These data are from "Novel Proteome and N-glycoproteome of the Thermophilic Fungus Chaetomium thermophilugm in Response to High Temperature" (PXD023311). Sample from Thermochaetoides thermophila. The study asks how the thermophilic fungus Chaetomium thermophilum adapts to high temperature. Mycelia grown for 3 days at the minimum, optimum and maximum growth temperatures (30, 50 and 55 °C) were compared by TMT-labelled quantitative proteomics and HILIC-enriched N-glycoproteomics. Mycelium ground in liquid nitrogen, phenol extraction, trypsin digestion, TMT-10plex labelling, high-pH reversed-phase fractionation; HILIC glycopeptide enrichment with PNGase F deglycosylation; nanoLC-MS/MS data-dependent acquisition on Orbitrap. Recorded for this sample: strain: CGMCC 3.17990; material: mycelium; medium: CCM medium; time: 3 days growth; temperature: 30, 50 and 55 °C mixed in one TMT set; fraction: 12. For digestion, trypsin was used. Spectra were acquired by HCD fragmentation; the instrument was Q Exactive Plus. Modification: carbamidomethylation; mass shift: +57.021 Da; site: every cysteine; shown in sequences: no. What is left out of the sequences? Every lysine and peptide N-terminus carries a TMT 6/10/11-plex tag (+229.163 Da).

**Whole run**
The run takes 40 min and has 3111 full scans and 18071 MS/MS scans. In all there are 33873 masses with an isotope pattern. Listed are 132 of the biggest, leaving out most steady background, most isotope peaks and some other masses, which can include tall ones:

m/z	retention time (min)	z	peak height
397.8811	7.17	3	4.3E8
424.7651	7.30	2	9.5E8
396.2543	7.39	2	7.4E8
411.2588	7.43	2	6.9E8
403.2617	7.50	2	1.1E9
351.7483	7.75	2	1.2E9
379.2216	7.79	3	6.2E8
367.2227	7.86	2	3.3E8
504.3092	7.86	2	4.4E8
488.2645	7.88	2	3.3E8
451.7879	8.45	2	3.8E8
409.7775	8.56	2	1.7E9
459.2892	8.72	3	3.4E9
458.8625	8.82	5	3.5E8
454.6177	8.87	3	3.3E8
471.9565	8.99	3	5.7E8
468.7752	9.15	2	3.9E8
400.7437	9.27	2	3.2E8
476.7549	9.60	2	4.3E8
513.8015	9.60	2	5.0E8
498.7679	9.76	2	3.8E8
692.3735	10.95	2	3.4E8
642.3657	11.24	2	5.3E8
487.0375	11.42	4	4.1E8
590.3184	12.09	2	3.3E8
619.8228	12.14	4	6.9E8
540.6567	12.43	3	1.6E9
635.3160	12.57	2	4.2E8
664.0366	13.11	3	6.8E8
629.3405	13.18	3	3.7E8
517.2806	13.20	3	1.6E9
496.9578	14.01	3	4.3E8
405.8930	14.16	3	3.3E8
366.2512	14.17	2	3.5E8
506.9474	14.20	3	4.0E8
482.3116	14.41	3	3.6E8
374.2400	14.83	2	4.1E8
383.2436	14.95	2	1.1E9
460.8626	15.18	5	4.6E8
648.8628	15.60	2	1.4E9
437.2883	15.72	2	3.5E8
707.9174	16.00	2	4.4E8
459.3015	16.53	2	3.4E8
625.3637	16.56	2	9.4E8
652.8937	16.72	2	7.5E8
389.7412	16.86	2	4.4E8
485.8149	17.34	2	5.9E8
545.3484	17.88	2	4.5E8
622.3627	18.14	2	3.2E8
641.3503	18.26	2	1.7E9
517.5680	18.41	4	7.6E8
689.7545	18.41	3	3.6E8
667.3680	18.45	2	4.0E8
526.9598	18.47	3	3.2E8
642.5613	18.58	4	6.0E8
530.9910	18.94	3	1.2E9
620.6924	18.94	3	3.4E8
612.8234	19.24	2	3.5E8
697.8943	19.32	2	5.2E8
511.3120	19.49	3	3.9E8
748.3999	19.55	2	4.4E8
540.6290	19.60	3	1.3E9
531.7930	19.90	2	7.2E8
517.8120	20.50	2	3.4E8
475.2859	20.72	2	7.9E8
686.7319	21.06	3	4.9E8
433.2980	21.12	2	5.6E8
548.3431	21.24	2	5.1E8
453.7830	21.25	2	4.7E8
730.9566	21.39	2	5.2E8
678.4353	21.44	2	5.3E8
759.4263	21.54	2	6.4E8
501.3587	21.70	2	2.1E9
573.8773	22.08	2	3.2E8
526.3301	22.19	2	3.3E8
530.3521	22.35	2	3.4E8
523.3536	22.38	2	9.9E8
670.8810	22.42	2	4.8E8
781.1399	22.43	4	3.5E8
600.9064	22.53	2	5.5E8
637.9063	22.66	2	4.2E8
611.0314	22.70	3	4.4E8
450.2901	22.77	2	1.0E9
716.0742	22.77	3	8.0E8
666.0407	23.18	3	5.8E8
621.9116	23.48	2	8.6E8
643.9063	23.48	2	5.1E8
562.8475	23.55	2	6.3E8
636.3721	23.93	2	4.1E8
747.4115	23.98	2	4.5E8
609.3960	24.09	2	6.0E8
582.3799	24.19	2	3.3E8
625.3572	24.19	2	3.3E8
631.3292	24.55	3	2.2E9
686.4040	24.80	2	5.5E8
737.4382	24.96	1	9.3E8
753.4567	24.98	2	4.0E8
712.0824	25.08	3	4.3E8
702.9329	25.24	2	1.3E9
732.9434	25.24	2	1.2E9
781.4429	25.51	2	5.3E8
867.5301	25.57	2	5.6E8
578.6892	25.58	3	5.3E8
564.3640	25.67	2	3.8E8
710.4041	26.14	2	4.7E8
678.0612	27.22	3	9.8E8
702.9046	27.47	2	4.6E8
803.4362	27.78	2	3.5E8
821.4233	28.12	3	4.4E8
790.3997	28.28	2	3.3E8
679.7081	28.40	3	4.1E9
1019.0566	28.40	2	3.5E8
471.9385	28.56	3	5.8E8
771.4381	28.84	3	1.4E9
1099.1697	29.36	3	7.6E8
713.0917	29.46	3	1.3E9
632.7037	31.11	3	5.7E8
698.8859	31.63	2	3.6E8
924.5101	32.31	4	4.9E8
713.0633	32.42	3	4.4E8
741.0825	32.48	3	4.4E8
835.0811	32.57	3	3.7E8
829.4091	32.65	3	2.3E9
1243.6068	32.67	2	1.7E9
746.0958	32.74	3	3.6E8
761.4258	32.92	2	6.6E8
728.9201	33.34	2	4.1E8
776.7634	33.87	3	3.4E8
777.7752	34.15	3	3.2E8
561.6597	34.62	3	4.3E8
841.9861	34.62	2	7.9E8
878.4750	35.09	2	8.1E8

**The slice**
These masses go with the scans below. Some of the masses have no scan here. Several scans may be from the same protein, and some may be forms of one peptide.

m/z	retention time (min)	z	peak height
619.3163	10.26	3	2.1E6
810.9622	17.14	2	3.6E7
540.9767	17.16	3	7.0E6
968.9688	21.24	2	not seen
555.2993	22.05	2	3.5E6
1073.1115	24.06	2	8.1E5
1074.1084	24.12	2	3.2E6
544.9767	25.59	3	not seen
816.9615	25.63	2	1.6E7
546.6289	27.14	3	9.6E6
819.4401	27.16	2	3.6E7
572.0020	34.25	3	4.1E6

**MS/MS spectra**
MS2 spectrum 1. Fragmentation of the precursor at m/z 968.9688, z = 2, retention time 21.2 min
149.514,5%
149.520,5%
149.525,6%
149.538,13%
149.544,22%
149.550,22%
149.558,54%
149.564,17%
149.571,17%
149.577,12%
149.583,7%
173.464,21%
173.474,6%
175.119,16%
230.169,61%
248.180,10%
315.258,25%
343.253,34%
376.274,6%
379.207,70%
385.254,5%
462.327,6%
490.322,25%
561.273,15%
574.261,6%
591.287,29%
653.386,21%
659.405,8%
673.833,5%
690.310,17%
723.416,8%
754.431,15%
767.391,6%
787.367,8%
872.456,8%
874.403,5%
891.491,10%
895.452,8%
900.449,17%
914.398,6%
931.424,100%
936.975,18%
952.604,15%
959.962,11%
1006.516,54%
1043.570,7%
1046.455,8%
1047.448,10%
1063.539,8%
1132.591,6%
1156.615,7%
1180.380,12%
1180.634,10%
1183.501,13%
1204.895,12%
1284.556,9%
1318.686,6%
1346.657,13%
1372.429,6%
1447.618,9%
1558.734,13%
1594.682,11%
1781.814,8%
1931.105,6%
Shortlist: no reliable match

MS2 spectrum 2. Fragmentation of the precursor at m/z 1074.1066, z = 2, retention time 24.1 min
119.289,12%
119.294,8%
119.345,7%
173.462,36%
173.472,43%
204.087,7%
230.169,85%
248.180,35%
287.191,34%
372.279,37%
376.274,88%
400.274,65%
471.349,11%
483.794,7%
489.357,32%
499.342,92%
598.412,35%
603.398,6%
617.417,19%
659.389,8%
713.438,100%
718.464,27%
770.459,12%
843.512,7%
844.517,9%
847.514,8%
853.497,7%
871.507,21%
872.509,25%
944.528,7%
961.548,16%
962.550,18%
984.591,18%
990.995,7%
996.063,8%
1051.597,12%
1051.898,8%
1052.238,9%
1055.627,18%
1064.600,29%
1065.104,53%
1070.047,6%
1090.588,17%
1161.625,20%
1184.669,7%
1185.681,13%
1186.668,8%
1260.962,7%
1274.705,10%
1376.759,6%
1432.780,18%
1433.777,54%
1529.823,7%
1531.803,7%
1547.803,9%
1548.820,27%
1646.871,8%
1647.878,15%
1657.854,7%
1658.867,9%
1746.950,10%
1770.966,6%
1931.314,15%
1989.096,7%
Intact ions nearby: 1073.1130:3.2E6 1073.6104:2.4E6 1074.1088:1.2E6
Shortlist:
  GIVVDGTLAENETQIK via the M+2 peak | highly likely
Ion assignments:
  230.169 cleaved tag
  287.191 b1+
  372.279 a2+
  376.274 y1+
  400.274 b2+
  471.349 a3+
  489.357 y2+
  499.342 b3+
  598.412 b4+
  617.417 y3+
  713.438 b5+
  718.464 y4+
  770.459 b6+
  843.512 a7+
  844.517 a7+ isotope
  853.497 b7-H2O+
  871.507 b7+
  872.509 b7+ isotope
  944.528 y6-NH3+
  961.548 y6+
  962.550 y6+ isotope
  984.591 b8+
  1055.627 b9+
  1064.600 precursor-NH3++
  1065.104 precursor-NH3++ isotope
  1090.588 y7+
  1161.625 y8+
  1184.669 b10+
  1185.681 b10+ isotope
  1274.705 y9+
  1432.780 y11+
  1433.777 y11+ isotope
  1547.803 y12+
  1646.871 y13+
  1647.878 y13+ isotope

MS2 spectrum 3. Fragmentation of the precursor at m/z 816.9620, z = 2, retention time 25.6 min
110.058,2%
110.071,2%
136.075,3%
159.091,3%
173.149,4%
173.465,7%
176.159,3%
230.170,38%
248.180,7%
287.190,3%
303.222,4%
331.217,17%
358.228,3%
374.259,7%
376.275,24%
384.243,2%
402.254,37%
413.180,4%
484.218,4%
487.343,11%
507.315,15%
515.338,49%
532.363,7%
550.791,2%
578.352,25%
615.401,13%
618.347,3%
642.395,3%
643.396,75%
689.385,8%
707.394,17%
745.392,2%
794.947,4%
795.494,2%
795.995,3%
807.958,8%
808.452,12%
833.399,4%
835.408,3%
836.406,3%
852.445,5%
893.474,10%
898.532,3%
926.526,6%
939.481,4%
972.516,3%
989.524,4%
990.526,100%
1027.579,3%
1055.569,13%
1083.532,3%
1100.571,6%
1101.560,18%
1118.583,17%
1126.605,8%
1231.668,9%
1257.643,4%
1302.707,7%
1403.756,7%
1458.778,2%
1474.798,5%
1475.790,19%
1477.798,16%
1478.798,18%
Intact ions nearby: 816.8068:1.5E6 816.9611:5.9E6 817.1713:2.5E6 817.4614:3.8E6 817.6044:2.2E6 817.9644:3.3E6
Shortlist:
  TAIQPWEAMK | almost certain
Ion assignments:
  159.091 immonium W
  230.170 cleaved tag
  303.222 a1+
  331.217 b1+
  374.259 a2+
  376.275 y1+
  384.243 b2-H2O+
  402.254 b2+
  413.180 int PWE
  484.218 int PWEA
  487.343 a3+
  507.315 y2+
  515.338 b3+
  550.791 y7-H2O++
  578.352 y3+
  615.401 a4+
  643.396 b4+
  689.385 y4-H2O+
  707.394 y4+
  807.958 precursor-H2O++
  808.452 precursor-NH3++
  893.474 y5+
  898.532 a6+
  926.526 b6+
  972.516 y6-H2O+
  990.526 y6+
  1027.579 a7+
  1055.569 b7+
  1100.571 y7-H2O+
  1101.560 y7-NH3+
  1118.583 y7+
  1126.605 b8+
  1231.668 y8+
  1257.643 b9+
  1302.707 y9+

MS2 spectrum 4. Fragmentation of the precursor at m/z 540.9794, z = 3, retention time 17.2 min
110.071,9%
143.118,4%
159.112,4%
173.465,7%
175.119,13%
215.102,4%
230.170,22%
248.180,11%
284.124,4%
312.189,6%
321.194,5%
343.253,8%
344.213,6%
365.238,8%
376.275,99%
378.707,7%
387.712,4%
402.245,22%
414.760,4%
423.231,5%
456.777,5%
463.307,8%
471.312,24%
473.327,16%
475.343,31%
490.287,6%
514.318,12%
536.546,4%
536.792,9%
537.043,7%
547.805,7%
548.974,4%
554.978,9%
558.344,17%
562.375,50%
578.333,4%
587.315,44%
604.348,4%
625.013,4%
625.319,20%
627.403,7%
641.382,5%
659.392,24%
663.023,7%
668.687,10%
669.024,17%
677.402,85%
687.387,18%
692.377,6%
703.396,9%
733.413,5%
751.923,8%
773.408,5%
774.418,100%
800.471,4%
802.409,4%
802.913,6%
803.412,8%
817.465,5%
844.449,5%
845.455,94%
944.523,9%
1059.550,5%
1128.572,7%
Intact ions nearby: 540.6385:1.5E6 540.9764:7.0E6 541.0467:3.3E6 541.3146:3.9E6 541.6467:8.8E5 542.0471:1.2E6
Shortlist:
  IQSTDAVDSVK | almost certain
Ion assignments:
  215.102 int VD
  230.170 cleaved tag
  343.253 b1+
  376.275 y1+
  471.312 b2+
  475.343 y2+
  558.344 b3+
  562.375 y3+
  641.382 b4-H2O+
  659.392 b4+
  677.402 y4+
  774.418 b5+
  817.465 a6+
  845.455 b6+
  944.523 b7+
  1059.550 b8+
  1128.572 b9-H2O+

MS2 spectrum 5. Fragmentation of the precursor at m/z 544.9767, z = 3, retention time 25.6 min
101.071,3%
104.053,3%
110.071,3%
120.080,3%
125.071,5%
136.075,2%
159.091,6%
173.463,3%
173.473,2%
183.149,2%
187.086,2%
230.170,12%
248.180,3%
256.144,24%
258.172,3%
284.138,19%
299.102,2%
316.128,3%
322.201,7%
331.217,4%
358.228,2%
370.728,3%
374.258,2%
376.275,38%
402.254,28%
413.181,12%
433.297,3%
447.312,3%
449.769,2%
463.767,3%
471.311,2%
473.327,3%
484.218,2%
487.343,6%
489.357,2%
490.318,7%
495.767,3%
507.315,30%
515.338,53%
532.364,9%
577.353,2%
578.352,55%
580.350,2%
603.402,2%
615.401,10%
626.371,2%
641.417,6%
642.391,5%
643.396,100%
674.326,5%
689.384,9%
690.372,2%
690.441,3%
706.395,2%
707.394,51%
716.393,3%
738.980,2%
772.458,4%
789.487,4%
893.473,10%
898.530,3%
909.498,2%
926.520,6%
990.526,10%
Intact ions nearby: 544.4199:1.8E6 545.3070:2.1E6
The same neutral mass as scan 3, at another charge and at about the same time. Shared peaks include that scan's b4+, b6+, y1+, y2+, y3+, y4+, y5+ and y6+.
Shortlist:
  TAIQPWEAMK | almost certain
Ion assignments:
  101.071 immonium Q
  104.053 immonium M
  159.091 immonium W
  230.170 cleaved tag
  256.144 int PW-CO
  284.138 int PW
  316.128 int WE
  331.217 b1+
  374.258 a2+
  376.275 y1+
  402.254 b2+
  413.181 int PWE
  484.218 int PWEA
  487.343 a3+
  495.767 y6++
  507.315 y2+
  515.338 b3+
  578.352 y3+
  615.401 a4+
  626.371 b4-NH3+
  643.396 b4+
  689.384 y4-H2O+
  690.372 y4-NH3+
  707.394 y4+
  893.473 y5+
  898.530 a6+
  909.498 b6-NH3+
  926.520 b6+
  990.526 y6+

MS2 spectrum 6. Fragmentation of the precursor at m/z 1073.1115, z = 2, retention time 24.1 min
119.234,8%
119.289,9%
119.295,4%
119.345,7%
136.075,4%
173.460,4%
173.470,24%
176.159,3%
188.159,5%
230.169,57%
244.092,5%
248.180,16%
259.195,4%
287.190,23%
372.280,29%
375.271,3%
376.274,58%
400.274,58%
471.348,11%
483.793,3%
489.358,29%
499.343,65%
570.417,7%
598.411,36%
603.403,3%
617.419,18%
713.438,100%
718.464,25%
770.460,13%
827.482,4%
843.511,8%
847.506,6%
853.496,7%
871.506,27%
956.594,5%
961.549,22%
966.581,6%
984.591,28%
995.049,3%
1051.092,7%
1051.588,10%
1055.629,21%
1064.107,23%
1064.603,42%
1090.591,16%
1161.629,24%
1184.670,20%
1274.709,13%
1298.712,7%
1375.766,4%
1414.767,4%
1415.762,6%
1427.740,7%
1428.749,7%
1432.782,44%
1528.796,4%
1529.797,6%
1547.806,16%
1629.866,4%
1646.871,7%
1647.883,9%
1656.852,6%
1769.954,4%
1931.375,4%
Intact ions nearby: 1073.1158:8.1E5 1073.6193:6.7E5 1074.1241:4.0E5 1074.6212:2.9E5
Shortlist:
  GIVVDGTLAENETQIK | almost certain
Ion assignments:
  230.169 cleaved tag
  244.092 int EN
  259.195 a1+
  287.190 b1+
  372.280 a2+
  376.274 y1+
  400.274 b2+
  471.348 a3+
  489.358 y2+
  499.343 b3+
  570.417 a4+
  598.411 b4+
  617.419 y3+
  713.438 b5+
  718.464 y4+
  770.460 b6+
  843.511 a7+
  847.506 y5+
  853.496 b7-H2O+
  871.506 b7+
  956.594 a8+
  961.549 y6+
  966.581 b8-H2O+
  984.591 b8+
  1055.629 b9+
  1064.107 precursor-H2O++
  1064.603 precursor-NH3++
  1090.591 y7+
  1161.629 y8+
  1184.670 b10+
  1274.709 y9+
  1298.712 b11+
  1375.766 y10+
  1414.767 y11-H2O+
  1415.762 y11-NH3+
  1432.782 y11+
  1528.796 b13+
  1529.797 y12-H2O+
  1547.806 y12+
  1646.871 y13+
  1647.883 y13+ isotope
  1656.852 b14+
  1769.954 b15+

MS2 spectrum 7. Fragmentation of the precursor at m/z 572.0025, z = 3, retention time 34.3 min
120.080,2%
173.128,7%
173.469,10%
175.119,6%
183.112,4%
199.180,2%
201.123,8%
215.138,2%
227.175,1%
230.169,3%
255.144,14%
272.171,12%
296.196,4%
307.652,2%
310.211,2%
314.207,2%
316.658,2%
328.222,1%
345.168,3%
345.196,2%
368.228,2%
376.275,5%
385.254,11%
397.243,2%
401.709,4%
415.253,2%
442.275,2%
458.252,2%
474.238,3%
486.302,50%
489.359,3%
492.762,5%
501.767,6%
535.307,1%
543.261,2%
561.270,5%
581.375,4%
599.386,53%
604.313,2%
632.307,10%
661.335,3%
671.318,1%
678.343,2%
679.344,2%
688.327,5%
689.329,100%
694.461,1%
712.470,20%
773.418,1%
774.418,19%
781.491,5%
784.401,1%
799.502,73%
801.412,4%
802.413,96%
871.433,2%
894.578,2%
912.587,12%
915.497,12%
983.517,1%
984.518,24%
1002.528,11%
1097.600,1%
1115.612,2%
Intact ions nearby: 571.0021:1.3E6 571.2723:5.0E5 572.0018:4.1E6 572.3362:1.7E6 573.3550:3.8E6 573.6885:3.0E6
Shortlist:
  DESAGLISLLTLPR | almost certain
Ion assignments:
  173.128 int IS-CO
  175.119 y1+
  183.112 int IS-H2O
  199.180 int LI-CO
  201.123 int IS
  215.138 int LT
  227.175 int LI
  230.169 cleaved tag
  255.144 y2-NH3+
  272.171 y2+
  296.196 int LIS-H2O
  310.211 int LLT-H2O
  314.207 int LIS
  328.222 int LLT
  345.196 b1+
  368.228 y3-NH3+
  385.254 y3+
  415.253 int SLLT
  474.238 b2+
  486.302 y4+
  543.261 b3-H2O+
  561.270 b3+
  581.375 y5-H2O+
  599.386 y5+
  604.313 a4+
  632.307 b4+
  661.335 a5+
  671.318 b5-H2O+
  689.329 b5+
  694.461 y6-H2O+
  712.470 y6+
  774.418 a6+
  781.491 y7-H2O+
  784.401 b6-H2O+
  799.502 y7+
  802.413 b6+
  894.578 y8-H2O+
  912.587 y8+
  915.497 b7+
  984.518 b8-H2O+
  1002.528 b8+
  1097.600 b9-H2O+
  1115.612 b9+

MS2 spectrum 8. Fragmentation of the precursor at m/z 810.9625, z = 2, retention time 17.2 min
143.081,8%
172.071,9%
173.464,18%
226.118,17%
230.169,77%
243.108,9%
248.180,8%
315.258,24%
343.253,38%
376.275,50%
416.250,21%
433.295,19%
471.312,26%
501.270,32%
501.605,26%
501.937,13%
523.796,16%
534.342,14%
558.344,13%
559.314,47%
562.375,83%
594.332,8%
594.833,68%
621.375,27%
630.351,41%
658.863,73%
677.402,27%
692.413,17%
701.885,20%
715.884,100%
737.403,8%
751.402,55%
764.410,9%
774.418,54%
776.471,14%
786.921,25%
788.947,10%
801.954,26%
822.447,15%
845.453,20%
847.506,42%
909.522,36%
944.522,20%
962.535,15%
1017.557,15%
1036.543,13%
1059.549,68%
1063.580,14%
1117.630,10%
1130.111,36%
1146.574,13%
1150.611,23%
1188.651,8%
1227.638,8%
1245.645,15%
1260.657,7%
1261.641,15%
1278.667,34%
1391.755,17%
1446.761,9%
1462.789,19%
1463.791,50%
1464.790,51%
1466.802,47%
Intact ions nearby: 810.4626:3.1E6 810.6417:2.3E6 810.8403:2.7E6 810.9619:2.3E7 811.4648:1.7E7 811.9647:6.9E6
Same neutral mass as scan 4, in a different charge state and at about the same time. Recurring here: scan 4's b3+, b5+, b6+, b7+, b8+, y1+, y3+ and y4+.
Shortlist:
  IQSTDAVDSVK | almost certain
Ion assignments:
  230.169 cleaved tag
  315.258 a1+
  343.253 b1+
  376.275 y1+
  471.312 b2+
  558.344 b3+
  562.375 y3+
  677.402 y4+
  774.418 b5+
  776.471 y5+
  801.954 precursor-H2O++
  845.453 b6+
  847.506 y6+
  944.522 b7+
  962.535 y7+
  1059.549 b8+
  1063.580 y8+
  1146.574 b9+
  1150.611 y9+
  1227.638 b10-H2O+
  1245.645 b10+
  1260.657 y10-H2O+
  1261.641 y10-NH3+
  1278.667 y10+

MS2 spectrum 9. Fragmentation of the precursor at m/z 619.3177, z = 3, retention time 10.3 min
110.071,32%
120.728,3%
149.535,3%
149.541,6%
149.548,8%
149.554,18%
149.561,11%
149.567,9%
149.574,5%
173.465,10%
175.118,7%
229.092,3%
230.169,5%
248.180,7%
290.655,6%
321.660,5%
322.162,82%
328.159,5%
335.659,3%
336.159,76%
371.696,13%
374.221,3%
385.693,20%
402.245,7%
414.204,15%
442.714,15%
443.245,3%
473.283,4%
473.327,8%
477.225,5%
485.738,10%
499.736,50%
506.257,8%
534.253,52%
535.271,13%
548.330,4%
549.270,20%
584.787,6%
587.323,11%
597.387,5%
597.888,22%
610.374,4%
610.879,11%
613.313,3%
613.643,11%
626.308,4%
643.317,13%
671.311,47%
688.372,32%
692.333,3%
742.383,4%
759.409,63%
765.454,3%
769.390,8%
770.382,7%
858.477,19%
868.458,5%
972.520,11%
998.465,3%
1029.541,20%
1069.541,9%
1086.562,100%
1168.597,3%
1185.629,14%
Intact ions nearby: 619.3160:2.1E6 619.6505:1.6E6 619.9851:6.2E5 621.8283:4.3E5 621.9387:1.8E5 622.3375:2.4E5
Shortlist:
  GSCHVGGNVATNAGGLR | almost certain
Ion assignments:
  110.071 immonium H
  175.118 y1+
  229.092 int GGN
  230.169 cleaved tag
  328.159 int VGGN
  336.159 b4++
  371.696 y8-NH3++
  374.221 b2+
  385.693 b5++
  402.245 y4+
  414.204 b6++
  442.714 b7++
  473.283 y5+
  499.736 b8++
  506.257 a3+
  534.253 b3+
  535.271 y12-NH3++
  549.270 b9++
  584.787 b10++
  587.323 y6+
  613.313 precursor-H2O+++
  613.643 precursor-NH3+++
  626.308 b11-H2O++
  643.317 a4+
  671.311 b4+
  688.372 y7+
  692.333 b12++
  742.383 y8-NH3+
  759.409 y8+
  770.382 b5+
  858.477 y9+
  972.520 y10+
  998.465 b8+
  1029.541 y11+
  1069.541 y12-NH3+
  1086.562 y12+
  1168.597 y13-NH3+
  1185.629 y13+

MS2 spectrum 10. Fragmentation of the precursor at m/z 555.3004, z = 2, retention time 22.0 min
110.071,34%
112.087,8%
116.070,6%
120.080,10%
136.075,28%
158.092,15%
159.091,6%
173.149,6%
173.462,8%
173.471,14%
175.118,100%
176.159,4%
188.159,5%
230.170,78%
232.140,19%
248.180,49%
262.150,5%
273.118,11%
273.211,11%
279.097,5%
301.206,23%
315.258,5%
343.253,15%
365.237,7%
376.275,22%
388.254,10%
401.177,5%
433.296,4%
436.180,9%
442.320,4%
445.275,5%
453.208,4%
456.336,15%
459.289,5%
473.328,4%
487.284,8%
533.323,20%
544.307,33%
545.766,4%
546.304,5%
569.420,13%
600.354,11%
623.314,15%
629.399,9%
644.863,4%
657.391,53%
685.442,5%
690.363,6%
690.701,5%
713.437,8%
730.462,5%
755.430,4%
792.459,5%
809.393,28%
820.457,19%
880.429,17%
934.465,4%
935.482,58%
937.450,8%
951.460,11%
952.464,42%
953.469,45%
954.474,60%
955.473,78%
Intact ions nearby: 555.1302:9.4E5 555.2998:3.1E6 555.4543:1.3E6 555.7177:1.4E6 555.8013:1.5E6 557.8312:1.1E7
Shortlist:
  AWGLYDR | almost certain
Ion assignments:
  112.087 immonium R-NH3
  136.075 immonium Y
  158.092 y1-NH3+
  159.091 immonium W
  175.118 y1+
  230.170 cleaved tag
  273.118 y2-NH3+
  273.211 a1+
  301.206 b1+
  436.180 y3-NH3+
  453.208 y3+
  459.289 a2+
  487.284 b2+
  544.307 b3+
  623.314 y5+
  629.399 a4+
  657.391 b4+
  792.459 a5+
  809.393 y6+
  820.457 b5+
  935.482 b6+

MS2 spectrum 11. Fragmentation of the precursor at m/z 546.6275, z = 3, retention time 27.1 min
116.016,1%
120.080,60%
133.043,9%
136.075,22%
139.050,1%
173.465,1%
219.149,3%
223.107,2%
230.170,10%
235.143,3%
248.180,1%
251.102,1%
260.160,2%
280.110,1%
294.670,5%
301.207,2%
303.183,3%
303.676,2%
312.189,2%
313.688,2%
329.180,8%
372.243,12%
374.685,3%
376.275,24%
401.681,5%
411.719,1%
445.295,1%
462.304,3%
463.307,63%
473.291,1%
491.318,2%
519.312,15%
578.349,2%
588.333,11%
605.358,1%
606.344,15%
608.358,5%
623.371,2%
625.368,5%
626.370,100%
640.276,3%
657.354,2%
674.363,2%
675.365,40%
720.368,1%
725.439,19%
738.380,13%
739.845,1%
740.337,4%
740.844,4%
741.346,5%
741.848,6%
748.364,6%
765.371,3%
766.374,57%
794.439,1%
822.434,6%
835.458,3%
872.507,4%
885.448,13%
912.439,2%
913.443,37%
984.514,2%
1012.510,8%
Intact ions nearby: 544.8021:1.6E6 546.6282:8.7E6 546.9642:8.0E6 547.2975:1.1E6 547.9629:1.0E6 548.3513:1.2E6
Shortlist:
  AAFSCFVYSK | almost certain
Ion assignments:
  120.080 immonium F
  133.043 immonium C(cam)
  136.075 immonium Y
  223.107 int YS-CO
  230.170 cleaved tag
  251.102 int YS
  301.207 b1+
  313.688 y3++
  372.243 b2+
  376.275 y1+
  445.295 y2-H2O+
  463.307 y2+
  491.318 a3+
  519.312 b3+
  578.349 a4+
  588.333 b4-H2O+
  606.344 b4+
  608.358 y3-H2O+
  626.370 y3+
  725.439 y4+
  738.380 a5+
  748.364 b5-H2O+
  766.374 b5+
  872.507 y5+
  885.448 a6+
  913.443 b6+
  984.514 a7+
  1012.510 b7+

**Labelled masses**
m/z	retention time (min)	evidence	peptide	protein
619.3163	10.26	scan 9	GSCHVGGNVATNAGGLR	D-2-hydroxyglutarate dehydrogenase, mitochondrial (G0SHF5)
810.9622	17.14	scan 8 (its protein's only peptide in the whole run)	IQSTDAVDSVK	Phosphopantothenate-cysteine ligase-like protein (G0S176) (rests on one peptide)
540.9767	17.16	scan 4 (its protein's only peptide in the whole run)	IQSTDAVDSVK	Phosphopantothenate-cysteine ligase-like protein (G0S176) (rests on one peptide)
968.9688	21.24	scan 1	unlabelled	-
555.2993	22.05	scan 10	AWGLYDR	Mitochondrial intermembrane space import and assembly protein 40 (G0SG38)
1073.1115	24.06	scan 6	GIVVDGTLAENETQIK	D-2-hydroxyglutarate dehydrogenase, mitochondrial (G0SHF5)
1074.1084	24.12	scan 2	GIVVDGTLAENETQIK via the M+2 peak	D-2-hydroxyglutarate dehydrogenase, mitochondrial (G0SHF5)
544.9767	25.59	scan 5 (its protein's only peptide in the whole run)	TAIQPWEAMK	Uncharacterized protein (G0SAI6) (rests on one peptide)
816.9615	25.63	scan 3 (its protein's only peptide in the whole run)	TAIQPWEAMK	Uncharacterized protein (G0SAI6) (rests on one peptide)
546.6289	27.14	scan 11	AAFSCFVYSK	Mitochondrial intermembrane space import and assembly protein 40 (G0SG38)
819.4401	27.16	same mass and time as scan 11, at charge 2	AAFSCFVYSK	Mitochondrial intermembrane space import and assembly protein 40 (G0SG38)
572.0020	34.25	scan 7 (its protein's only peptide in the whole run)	DESAGLISLLTLPR	E3 ubiquitin-protein ligase listerin (G0S7W4) (rests on one peptide)

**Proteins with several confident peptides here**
- Scans 2, 6 and 9: 2 peptides of D-2-hydroxyglutarate dehydrogenase, mitochondrial (CTHT_0069840, G0SHF5, Chaetomium thermophilum). These scans cover residues 220-236 and 390-405 of its 545 residues.
- Scans 10 and 11: 2 peptides of Mitochondrial intermembrane space import and assembly protein 40 (CTHT_0064920, G0SG38, Chaetomium thermophilum). These scans cover residues 209-218 and 506-512 of its 539 residues.